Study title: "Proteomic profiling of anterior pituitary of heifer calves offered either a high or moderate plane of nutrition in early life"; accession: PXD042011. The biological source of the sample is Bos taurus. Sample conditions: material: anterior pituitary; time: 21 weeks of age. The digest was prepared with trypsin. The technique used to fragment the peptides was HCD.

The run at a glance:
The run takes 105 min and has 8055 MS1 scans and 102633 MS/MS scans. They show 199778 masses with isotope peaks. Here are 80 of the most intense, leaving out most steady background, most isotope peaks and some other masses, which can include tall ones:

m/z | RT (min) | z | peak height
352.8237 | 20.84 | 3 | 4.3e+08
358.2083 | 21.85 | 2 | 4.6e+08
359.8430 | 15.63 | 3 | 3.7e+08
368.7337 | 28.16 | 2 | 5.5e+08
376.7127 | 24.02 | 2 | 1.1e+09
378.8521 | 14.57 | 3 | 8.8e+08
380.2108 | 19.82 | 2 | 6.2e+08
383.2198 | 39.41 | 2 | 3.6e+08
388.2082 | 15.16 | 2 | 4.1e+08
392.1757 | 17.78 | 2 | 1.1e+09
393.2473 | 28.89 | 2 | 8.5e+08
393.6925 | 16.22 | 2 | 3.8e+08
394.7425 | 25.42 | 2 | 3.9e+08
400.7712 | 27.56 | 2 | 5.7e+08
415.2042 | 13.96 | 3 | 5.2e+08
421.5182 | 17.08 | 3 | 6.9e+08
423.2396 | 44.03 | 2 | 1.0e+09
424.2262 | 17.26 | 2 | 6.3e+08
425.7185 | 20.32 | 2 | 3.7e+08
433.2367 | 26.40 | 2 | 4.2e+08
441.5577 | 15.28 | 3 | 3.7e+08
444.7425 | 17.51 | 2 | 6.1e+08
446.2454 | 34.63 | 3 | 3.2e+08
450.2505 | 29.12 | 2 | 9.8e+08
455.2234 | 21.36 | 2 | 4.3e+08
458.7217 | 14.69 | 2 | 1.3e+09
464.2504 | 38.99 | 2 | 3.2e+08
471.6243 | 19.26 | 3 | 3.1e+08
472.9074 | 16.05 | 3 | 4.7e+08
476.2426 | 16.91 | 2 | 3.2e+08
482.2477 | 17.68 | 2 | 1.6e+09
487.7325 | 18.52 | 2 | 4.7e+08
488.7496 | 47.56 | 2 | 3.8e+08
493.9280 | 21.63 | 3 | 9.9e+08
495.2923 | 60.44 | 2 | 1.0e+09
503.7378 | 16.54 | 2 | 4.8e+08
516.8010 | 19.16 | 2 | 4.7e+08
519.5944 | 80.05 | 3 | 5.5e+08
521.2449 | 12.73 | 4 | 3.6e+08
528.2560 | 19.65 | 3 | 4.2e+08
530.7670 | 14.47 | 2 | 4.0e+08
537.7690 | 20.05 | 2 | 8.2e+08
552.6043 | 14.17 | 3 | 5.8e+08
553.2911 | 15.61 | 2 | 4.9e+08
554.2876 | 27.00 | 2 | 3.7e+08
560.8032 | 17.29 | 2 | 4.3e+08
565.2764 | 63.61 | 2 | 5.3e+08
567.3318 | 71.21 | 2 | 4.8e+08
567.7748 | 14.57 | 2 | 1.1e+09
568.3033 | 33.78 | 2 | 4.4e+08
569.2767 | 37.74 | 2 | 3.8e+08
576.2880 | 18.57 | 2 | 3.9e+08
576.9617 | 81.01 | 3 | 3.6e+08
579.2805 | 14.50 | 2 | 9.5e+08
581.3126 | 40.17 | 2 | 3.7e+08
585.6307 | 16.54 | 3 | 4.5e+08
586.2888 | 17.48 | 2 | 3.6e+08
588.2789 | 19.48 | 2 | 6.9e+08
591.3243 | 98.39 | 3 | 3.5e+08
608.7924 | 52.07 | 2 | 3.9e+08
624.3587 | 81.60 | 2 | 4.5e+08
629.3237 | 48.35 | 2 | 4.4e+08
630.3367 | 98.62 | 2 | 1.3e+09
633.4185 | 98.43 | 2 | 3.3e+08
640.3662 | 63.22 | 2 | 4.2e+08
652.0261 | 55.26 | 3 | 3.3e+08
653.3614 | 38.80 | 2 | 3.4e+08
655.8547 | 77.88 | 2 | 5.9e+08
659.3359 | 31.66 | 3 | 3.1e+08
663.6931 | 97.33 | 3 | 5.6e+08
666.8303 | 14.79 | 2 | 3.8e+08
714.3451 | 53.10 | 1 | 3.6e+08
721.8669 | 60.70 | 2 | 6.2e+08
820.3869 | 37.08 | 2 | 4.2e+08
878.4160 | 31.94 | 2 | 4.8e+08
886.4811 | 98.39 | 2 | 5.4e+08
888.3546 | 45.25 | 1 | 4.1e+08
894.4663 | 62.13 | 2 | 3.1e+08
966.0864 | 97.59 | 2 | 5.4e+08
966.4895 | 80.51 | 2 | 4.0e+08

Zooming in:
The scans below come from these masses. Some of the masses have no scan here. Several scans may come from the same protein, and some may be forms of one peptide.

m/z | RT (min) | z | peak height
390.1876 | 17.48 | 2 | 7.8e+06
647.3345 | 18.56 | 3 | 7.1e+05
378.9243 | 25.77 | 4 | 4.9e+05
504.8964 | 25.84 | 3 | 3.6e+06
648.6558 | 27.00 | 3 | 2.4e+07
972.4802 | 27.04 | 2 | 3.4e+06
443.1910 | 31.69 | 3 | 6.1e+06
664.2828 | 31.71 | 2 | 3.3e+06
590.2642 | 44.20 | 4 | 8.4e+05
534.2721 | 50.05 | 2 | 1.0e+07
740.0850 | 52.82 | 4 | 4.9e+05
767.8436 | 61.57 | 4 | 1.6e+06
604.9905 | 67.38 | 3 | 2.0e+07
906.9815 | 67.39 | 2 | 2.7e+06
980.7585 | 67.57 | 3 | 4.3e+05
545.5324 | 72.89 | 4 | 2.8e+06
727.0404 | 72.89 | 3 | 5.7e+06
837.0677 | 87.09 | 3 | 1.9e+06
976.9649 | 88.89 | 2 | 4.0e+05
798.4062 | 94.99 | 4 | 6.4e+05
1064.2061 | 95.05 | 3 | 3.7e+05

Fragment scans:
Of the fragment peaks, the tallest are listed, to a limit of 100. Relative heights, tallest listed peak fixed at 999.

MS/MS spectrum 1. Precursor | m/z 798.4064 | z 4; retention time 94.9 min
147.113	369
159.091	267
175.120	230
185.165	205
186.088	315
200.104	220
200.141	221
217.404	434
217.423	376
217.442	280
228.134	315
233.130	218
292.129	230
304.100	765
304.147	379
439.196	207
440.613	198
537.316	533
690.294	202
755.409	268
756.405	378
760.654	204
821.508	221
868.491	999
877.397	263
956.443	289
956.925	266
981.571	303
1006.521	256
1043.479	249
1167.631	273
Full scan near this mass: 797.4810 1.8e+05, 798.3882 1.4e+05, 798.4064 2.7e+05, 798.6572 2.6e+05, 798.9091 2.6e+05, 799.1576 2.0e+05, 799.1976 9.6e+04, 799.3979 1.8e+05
Top candidate: LRELENLIANLGTGDEMVTDQAFEDRLK
Conf.: probable, 90%
Next best: none
Protein: Laminin subunit gamma-1 (LAMC1, F1MD77)
Fragment assignments:
y1: 147.11
y8: 1006.52
y15^2: 877.40
y17^2: 956.44
b6: 755.41
b7: 868.49
b8: 981.57
y3-17^2: 200.14

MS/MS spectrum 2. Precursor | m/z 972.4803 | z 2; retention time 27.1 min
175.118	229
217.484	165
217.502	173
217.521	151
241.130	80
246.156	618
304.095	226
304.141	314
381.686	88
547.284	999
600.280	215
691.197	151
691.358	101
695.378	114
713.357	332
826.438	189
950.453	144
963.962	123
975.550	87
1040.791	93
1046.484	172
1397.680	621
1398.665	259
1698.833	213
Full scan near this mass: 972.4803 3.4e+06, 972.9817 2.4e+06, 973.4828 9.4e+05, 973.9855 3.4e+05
Top candidate: TREAQQALGNAAADATEAR
Conf.: uncertain, 60%
Next best: other [uncertain, 40%]
Protein: Laminin subunit gamma-1 (LAMC1, F1MD77), if the peptide is right
Fragment assignments:
y1: 175.12
y2: 246.16
y5: 547.28
y11: 1046.48
b14: 1397.68
b2-17: 241.13
parent-17^2: 963.96

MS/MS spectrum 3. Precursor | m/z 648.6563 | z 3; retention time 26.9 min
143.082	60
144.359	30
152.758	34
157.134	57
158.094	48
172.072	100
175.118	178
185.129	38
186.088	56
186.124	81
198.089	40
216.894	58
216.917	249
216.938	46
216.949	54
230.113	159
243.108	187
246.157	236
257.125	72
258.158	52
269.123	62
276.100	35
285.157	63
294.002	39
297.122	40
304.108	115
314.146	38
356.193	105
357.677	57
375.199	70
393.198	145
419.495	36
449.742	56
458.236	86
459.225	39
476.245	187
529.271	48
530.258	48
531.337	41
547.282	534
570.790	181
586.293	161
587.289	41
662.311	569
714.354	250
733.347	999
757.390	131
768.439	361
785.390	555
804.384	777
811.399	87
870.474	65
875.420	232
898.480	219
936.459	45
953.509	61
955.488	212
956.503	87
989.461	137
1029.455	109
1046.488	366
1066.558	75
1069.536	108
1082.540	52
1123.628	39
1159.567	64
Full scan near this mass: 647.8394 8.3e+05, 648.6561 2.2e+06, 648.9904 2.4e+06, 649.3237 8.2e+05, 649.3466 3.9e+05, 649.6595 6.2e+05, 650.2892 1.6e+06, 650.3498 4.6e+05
Top candidate: TREAQQALGNAAADATEAR
Conf.: secure, 99%
Next best: none
Protein: Laminin subunit gamma-1 (LAMC1, F1MD77)
Fragment assignments:
y1: 175.12
y2: 246.16
y3: 375.20
y4: 476.25
y5: 547.28
y6: 662.31
y7: 733.35
y8: 804.38
y9: 875.42
y10: 989.46
y11: 1046.49
y12: 1159.57
b2: 258.16
b4: 458.24
b5: 586.29
b6: 714.35
b6^2: 357.68
b7: 785.39
b7^2: 393.20
b8: 898.48
b8^2: 449.74
b9: 955.49
b10: 1069.54
b11^2: 570.79
y1-17: 158.09
y4-17: 459.23
y4-17^2: 230.11
y5-18: 529.27
y5-17: 530.26
y11-17: 1029.46
a7: 757.39
a8: 870.47
internal AA: 143.08
internal AL-28: 157.13
internal GN: 172.07
internal AL: 185.13
internal NA: 186.09
internal GNA: 243.11
internal QQ: 257.13
internal LGN: 285.16
internal GNAA: 314.15
internal ALGN: 356.19

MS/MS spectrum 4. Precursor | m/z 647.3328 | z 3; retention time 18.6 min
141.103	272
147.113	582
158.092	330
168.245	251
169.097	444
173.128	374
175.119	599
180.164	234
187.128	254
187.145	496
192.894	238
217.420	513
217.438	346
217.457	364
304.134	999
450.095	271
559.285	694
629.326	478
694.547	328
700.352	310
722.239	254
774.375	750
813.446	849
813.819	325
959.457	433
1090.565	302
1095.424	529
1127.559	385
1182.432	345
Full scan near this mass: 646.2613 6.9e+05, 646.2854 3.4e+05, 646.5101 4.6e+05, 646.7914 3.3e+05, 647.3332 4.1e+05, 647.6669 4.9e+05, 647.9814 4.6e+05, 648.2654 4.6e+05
Top candidate: KNPTTSALPAGGAQSPSAER
Conf.: probable, 90%
Next best: none
Protein: Golgi associated, gamma adaptin ear containing, ARF binding protein 2 (GGA2, F1MKY0)
Fragment assignments:
y1: 175.12
y5: 559.29
y7: 774.38
y10: 959.46
b6: 629.33
b8: 813.45
y1-17: 158.09

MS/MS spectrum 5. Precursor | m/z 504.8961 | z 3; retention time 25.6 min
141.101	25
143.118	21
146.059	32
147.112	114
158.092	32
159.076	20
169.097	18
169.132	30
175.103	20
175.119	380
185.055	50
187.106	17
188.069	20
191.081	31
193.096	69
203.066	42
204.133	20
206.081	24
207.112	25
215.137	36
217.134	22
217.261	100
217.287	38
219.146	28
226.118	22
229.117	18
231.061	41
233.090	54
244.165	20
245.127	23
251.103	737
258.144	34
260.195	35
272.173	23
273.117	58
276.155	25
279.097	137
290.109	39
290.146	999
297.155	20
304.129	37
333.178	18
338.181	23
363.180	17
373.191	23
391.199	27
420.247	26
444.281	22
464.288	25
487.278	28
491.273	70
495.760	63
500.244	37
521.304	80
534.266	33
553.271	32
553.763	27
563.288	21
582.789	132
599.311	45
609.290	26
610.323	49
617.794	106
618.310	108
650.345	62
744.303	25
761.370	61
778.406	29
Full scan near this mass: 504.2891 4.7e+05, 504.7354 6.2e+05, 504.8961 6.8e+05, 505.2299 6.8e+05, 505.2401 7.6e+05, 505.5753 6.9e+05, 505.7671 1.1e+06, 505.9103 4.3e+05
Top candidate: DYEDLRDDMRGK
Conf.: secure, 99%
Next best: none
Protein: Laminin subunit gamma-1 (LAMC1, F1MD77)
Fragment assignments:
y1: 147.11
y2: 204.13
y4: 491.27
y8^2: 495.76
y9^2: 553.27
y10^2: 617.79
b2: 279.10
y2-17: 187.11
a2: 251.10
internal DLRD: 500.24

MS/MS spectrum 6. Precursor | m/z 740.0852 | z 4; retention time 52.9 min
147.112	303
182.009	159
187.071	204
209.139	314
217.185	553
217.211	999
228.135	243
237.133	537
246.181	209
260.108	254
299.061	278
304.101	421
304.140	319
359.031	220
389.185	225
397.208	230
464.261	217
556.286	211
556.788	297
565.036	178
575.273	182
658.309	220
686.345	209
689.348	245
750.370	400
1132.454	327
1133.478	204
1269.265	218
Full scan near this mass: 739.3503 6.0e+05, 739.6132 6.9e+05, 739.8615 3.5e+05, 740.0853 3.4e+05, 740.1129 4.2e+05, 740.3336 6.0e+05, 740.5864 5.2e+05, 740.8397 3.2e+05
Top candidate: RTREDGPWIPYQYYSGSC[Carbamidomethyl]ENTYSK
Conf.: probable, 90%
Next best: none
Protein: Laminin subunit gamma-1 (LAMC1, F1MD77)
Fragment assignments:
y1: 147.11
y3: 397.21
y10: 1132.45
b9^2: 556.29
b11^2: 686.35
b12^2: 750.37

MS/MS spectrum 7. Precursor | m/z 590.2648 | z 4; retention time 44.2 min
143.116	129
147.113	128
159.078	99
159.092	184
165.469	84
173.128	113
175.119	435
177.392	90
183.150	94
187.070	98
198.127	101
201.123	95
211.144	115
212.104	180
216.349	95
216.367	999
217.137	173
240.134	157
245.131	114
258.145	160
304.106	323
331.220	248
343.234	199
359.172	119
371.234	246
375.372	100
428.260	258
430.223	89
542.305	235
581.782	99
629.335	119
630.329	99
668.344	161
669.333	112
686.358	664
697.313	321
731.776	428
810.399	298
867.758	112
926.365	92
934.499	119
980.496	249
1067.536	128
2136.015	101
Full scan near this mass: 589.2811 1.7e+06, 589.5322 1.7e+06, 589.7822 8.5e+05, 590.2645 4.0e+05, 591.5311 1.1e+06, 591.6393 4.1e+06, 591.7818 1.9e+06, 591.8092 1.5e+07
Top candidate: RC[Carbamidomethyl]ELC[Carbamidomethyl]DDGHFGDPLGSNGPVR
Conf.: probable, 90%
Next best: none
Protein: Laminin subunit gamma-1 (LAMC1, F1MD77)
Fragment assignments:
y1: 175.12
y4: 428.26
y5: 542.31
y6: 629.34
y7: 686.36
b12^2: 731.78
y7-18: 668.34
y7-17: 669.33
Probable co-eluting peptide: ISGLIYEETR [z=2] - b2 201.12, b3 258.15, y5 697.31, y6 810.40, y8 980.50, y9 1067.54

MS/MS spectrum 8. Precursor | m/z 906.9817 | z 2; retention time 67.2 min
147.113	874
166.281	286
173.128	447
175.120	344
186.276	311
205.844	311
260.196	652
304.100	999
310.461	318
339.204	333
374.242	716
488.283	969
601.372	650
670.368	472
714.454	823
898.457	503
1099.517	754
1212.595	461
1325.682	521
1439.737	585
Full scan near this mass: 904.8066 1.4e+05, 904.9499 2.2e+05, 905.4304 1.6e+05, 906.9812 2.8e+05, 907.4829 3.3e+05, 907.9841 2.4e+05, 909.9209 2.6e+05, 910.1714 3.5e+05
Top candidate: GRNTLQEANDILNNLK
Conf.: probable, 90%
Next best: none
Protein: Laminin subunit gamma-1 (LAMC1, F1MD77)
Fragment assignments:
y1: 147.11
y2: 260.20
y3: 374.24
y4: 488.28
y5: 601.37
y6: 714.45
b6: 670.37
b10: 1099.52
b11: 1212.60
b12: 1325.68
b13: 1439.74
parent-17^2: 898.46

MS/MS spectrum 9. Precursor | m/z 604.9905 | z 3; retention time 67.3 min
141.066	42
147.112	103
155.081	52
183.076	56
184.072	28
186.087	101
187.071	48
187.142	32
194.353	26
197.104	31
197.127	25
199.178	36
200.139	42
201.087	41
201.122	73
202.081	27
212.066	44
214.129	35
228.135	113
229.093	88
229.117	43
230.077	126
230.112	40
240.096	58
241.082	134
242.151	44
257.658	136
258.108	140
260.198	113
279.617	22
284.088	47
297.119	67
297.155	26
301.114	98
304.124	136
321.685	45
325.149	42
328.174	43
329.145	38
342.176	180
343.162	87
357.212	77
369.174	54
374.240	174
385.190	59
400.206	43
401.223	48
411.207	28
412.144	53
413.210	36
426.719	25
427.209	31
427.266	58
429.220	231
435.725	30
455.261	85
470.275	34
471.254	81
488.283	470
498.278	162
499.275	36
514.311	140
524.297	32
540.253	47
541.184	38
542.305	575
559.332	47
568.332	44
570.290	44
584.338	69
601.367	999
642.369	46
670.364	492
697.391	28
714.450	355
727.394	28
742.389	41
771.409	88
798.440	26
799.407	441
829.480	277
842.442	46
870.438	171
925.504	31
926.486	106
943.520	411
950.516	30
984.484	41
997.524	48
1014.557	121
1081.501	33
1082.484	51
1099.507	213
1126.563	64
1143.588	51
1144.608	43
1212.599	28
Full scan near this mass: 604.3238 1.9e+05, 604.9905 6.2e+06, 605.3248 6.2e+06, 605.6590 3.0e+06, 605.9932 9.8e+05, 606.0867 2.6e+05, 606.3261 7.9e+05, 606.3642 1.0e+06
Same neutral mass as scan 8, in a different charge state and at about the same time. Shared peaks include that scan's b10, b11, y1, y2, y3, y4, y5 and y6.
Top candidate: GRNTLQEANDILNNLK
Conf.: secure, 99%
Next best: none
Protein: Laminin subunit gamma-1 (LAMC1, F1MD77)
Fragment assignments:
y1: 147.11
y2: 260.20
y3: 374.24
y4: 488.28
y5: 601.37
y6: 714.45
y7: 829.48
y8: 943.52
y9: 1014.56
y10: 1143.59
b2: 214.13
b3: 328.17
b4: 429.22
b5: 542.31
b6: 670.36
b7: 799.41
b7^2: 400.21
b8: 870.44
b8^2: 435.73
b9: 984.48
b10: 1099.51
b11: 1212.60
y3-17: 357.21
y4-18: 470.28
y4-17: 471.25
y5-17: 584.34
y8-18: 925.50
y8-17: 926.49
y9-17: 997.52
y9-17^2: 499.28
y10-17: 1126.56
b2-17: 197.10
b4-18: 411.21
b5-18: 524.30
b8-18^2: 426.72
b8-17^2: 427.21
b10-18: 1081.50
b10-17: 1082.48
a4: 401.22
a5: 514.31
a6: 642.37
a7: 771.41
a8: 842.44
internal EA-18: 183.08
internal AN: 186.09
internal LN-28: 200.14
internal EA: 201.09
internal DI-28: 201.12
internal ND-28: 202.08
internal LN: 228.14
internal NN: 229.09
internal DI: 229.12
internal ND: 230.08
internal QE-28: 230.11
internal QE-18: 240.10
internal LQ: 242.15
internal QE: 258.11
internal AND: 301.11
internal QEA: 329.15
internal LNN: 342.18
internal NDI: 343.16
internal ILNN: 455.26

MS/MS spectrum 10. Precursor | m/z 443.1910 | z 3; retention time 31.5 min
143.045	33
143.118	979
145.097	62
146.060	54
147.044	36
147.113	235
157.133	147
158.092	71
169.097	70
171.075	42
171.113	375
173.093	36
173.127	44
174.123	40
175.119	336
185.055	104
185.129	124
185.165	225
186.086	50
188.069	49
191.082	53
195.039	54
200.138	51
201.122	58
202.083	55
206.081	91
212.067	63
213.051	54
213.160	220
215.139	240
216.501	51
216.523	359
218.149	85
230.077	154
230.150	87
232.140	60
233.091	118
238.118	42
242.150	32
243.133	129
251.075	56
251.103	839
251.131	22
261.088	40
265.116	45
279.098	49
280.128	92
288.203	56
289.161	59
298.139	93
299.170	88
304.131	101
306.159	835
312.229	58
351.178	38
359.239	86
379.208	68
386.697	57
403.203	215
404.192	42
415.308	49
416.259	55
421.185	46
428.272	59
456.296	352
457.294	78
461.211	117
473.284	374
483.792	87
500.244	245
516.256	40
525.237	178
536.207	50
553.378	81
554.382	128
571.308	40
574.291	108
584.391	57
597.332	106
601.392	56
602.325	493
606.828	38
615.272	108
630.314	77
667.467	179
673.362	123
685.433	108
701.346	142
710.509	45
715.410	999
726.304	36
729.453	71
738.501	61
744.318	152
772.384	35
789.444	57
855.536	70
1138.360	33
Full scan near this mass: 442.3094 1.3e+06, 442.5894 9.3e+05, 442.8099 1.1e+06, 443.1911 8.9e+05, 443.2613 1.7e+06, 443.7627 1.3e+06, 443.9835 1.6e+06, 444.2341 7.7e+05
Against scan 5, this peptide measures about 185.12 Da lighter. Shared peaks include scan 5's b2. Shifted by that mass, divided by the ion's charge: that scan's y4 to 306.16 (y2 here), y8^2 to 403.20 (y6^2 here), y10^2 to 525.24 (y8^2 here).
Top candidate: DYEDLRDDMR
Conf.: secure, 99%
Next best: none
Protein: Laminin subunit gamma-1 (LAMC1, F1MD77)
Fragment assignments:
y1: 175.12
y2: 306.16
y3: 421.19
y6^2: 403.20
y8^2: 525.24
b2: 279.10
y1-17: 158.09
b2-18: 261.09
a2: 251.10
internal DLRD: 500.24
Probable co-eluting peptide: AVLENALR [z=2] - b2 171.11, y2 288.20, y3 359.24, y4 473.28, y5 602.33, y6 715.41

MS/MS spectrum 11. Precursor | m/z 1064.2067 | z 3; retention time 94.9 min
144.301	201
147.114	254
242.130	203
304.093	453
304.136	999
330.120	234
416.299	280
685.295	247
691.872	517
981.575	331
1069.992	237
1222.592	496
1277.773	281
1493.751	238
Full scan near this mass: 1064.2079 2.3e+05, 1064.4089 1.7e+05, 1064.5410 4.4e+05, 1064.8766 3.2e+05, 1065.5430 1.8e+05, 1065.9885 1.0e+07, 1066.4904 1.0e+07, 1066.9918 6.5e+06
Top candidate: LRELENLIANLGTGDEMVTDQAFEDRLK
Conf.: uncertain, 60%
Next best: other [uncertain, 40%]
Protein: Laminin subunit gamma-1 (LAMC1, F1MD77), if the peptide is right
Fragment assignments:
y1: 147.11
y3: 416.30
y10: 1222.59
y19^2: 1069.99
b8: 981.58

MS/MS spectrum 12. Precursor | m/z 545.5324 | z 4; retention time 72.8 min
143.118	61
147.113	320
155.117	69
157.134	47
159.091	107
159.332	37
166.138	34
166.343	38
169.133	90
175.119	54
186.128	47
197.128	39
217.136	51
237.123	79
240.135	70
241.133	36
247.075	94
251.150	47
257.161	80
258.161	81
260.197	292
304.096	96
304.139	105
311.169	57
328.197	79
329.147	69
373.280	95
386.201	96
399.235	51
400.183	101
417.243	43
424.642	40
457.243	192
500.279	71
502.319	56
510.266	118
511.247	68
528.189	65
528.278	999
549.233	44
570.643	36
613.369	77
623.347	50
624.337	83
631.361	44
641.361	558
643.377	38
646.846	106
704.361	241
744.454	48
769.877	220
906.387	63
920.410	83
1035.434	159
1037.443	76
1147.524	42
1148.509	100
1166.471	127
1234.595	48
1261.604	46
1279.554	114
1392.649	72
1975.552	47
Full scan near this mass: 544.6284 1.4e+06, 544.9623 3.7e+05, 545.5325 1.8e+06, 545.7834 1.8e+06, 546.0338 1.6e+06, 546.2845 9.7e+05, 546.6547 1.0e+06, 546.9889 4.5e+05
Top candidate: KQEAAIMDYNRDIEEILK
Conf.: secure, 99%
Next best: none
Protein: Laminin subunit gamma-1 (LAMC1, F1MD77)
Fragment assignments:
y1: 147.11
y2: 260.20
y3: 373.28
y4: 502.32
y5: 631.36
y6: 744.45
y10^2: 646.85
y11^2: 704.36
y12^2: 769.88
b2: 257.16
b3: 386.20
b4: 457.24
b5: 528.28
b6: 641.36
b2-17: 240.14
b5-18: 510.27
b5-17: 511.25
b6-18: 623.35
b6-17: 624.34
a5: 500.28
a6: 613.37
internal MD: 247.08
internal QEA: 329.15
internal QEAA: 400.18

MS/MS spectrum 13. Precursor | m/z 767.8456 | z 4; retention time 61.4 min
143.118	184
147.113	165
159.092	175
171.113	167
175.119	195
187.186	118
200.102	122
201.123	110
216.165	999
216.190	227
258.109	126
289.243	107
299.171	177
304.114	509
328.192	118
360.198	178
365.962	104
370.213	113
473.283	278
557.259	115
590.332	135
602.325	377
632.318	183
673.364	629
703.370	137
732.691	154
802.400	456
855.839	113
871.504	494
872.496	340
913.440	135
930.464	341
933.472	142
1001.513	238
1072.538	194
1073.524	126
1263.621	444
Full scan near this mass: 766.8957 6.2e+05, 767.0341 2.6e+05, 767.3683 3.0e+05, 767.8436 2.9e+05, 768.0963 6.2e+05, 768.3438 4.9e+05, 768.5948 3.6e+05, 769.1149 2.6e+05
Top candidate: KKQEDADQDMMMAGMASQAAQEAEINAR
Conf.: probable, 90%
Next best: none
Protein: Laminin subunit gamma-1 (LAMC1, F1MD77)
Fragment assignments:
y1: 175.12
y3: 360.20
y4: 473.28
y5: 602.33
y6: 673.36
y7: 802.40
y8: 930.46
y10: 1072.54
y8-17: 913.44
internal INA: 299.17

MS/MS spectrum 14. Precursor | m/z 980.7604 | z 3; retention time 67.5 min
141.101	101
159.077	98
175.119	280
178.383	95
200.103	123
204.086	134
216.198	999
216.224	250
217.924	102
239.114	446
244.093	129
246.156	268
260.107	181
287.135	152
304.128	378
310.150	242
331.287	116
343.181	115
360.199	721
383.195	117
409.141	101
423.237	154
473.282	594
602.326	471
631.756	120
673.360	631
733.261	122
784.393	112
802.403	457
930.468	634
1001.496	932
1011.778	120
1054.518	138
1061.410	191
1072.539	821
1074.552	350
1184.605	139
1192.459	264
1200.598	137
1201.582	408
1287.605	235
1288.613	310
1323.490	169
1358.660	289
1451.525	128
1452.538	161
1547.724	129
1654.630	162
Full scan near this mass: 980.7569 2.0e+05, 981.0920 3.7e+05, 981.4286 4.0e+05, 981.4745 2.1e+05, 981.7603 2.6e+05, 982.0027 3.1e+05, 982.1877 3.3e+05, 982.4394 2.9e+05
Compared with scan 13, the neutral mass is about 128.09 Da lighter. Shared peaks include that scan's y1, y3, y4, y5, y6, y7, y8 and y10.
Top candidate: KQEDADQDMMMAGMASQAAQEAEINAR
Conf.: secure, 99%
Next best: none
Protein: Laminin subunit gamma-1 (LAMC1, F1MD77)
Fragment assignments:
y1: 175.12
y2: 246.16
y3: 360.20
y4: 473.28
y5: 602.33
y6: 673.36
y7: 802.40
y8: 930.47
y9: 1001.50
y10: 1072.54
y11: 1200.60
y13: 1358.66
b9: 1061.41
b10: 1192.46
b11: 1323.49
y7-18: 784.39
y10-18: 1054.52
internal AS: 159.08
internal QA: 200.10
internal DQ: 244.09
internal MAG: 260.11
internal ASQ: 287.14

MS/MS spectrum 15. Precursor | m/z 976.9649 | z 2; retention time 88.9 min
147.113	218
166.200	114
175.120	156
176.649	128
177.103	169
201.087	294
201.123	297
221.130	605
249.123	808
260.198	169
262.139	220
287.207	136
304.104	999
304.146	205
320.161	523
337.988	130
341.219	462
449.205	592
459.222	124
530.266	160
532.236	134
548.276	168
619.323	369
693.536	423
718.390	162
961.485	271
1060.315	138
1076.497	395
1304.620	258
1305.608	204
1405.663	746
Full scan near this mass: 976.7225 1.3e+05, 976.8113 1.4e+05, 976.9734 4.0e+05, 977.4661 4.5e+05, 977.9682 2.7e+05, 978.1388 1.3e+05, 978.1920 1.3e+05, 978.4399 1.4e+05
Top candidate: TFAEVTDLDNEVNNMLK
Conf.: secure, 99%
Next best: none
Protein: Laminin subunit gamma-1 (LAMC1, F1MD77)
Fragment assignments:
y1: 147.11
y2: 260.20
y5: 619.32
y6: 718.39
y8: 961.49
y9: 1076.50
y11: 1304.62
y12: 1405.66
b2: 249.12
b3: 320.16
b4: 449.21
b5: 548.28
b5-18: 530.27
a2: 221.13
internal AE: 201.09
internal VT: 201.12

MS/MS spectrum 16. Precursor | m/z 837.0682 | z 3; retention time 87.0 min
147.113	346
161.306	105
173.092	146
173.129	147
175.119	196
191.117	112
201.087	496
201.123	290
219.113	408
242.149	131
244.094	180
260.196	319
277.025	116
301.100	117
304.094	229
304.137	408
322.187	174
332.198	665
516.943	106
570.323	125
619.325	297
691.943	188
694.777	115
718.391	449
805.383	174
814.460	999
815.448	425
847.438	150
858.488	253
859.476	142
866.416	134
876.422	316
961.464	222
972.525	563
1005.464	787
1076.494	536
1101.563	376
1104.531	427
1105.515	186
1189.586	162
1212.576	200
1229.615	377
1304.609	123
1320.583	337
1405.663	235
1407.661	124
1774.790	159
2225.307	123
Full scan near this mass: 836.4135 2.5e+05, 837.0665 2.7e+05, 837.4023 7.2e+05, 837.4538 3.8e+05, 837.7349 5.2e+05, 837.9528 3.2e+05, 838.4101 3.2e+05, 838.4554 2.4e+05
Compared with scan 15, the neutral mass is about 556.27 Da heavier. Recurring here: that scan's y1, y2, y5, y6, y8, y9, y11 and y12. Moved by the same mass: that scan's b2 to 805.38 (b7 here), b3 to 876.42 (b8 here), b4 to 1005.46 (b9 here), b5 to 1104.53 (b10 here).
Top candidate: AEAERTFAEVTDLDNEVNNMLK
Conf.: secure, 99%
Next best: none
Protein: Laminin subunit gamma-1 (LAMC1, F1MD77)
Fragment assignments:
y1: 147.11
y2: 260.20
y5: 619.33
y6: 718.39
y7: 847.44
y8: 961.46
y9: 1076.49
y10: 1189.59
y11: 1304.61
y12: 1405.66
b2: 201.09
b7: 805.38
b8: 876.42
b9: 1005.46
b10: 1104.53
b16-17: 1774.79
a2: 173.09
internal VT-28: 173.13
internal VT: 201.12
internal NE: 244.09
Probable co-eluting peptide: FALLQEGTPGPLQFR [z=2] - y1 175.12, b2 219.11, y2 322.19, b3 332.20, y7 814.46, y9 972.53, y10 1101.56

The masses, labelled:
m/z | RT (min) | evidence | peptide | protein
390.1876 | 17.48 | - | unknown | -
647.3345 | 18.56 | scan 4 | KNPTTSALPAGGAQSPSAER | GGA2
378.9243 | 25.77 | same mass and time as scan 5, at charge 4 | DYEDLRDDMRGK | LAMC1
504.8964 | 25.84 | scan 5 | DYEDLRDDMRGK | LAMC1
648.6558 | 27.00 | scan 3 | TREAQQALGNAAADATEAR | LAMC1
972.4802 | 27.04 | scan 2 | TREAQQALGNAAADATEAR (uncertain) | LAMC1, if the peptide is right
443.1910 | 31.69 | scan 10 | DYEDLRDDMR | LAMC1
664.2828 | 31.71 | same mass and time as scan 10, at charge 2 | DYEDLRDDMR | LAMC1
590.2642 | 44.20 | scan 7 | RC[Carbamidomethyl]ELC[Carbamidomethyl]DDGHFGDPLGSNGPVR | LAMC1
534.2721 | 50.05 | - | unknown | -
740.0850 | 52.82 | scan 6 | RTREDGPWIPYQYYSGSC[Carbamidomethyl]ENTYSK | LAMC1
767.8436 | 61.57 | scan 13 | KKQEDADQDMMMAGMASQAAQEAEINAR | LAMC1
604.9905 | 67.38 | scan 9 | GRNTLQEANDILNNLK | LAMC1
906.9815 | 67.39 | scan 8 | GRNTLQEANDILNNLK | LAMC1
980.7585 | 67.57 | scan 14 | KQEDADQDMMMAGMASQAAQEAEINAR | LAMC1
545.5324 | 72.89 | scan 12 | KQEAAIMDYNRDIEEILK | LAMC1
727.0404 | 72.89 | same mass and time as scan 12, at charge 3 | KQEAAIMDYNRDIEEILK | LAMC1
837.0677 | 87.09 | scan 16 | AEAERTFAEVTDLDNEVNNMLK | LAMC1
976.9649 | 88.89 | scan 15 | TFAEVTDLDNEVNNMLK | LAMC1
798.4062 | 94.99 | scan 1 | LRELENLIANLGTGDEMVTDQAFEDRLK | LAMC1
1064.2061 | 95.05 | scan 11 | LRELENLIANLGTGDEMVTDQAFEDRLK (uncertain) | LAMC1, if the peptide is right

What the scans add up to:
- Scans 1, 3, 5, 6, 7, 8, 9, 10, 12, 13, 14, 15 and 16: 12 peptides of Laminin subunit gamma-1 (LAMC1, F1MD77). These scans cover residues 164-187, 802-822, 1048-1075, 1305-1316, 1355-1370, 1404-1422, 1444-1465, 1476-1503 and 1566-1583 of its 1608 residues. Scans 2 and 11 may belong here too.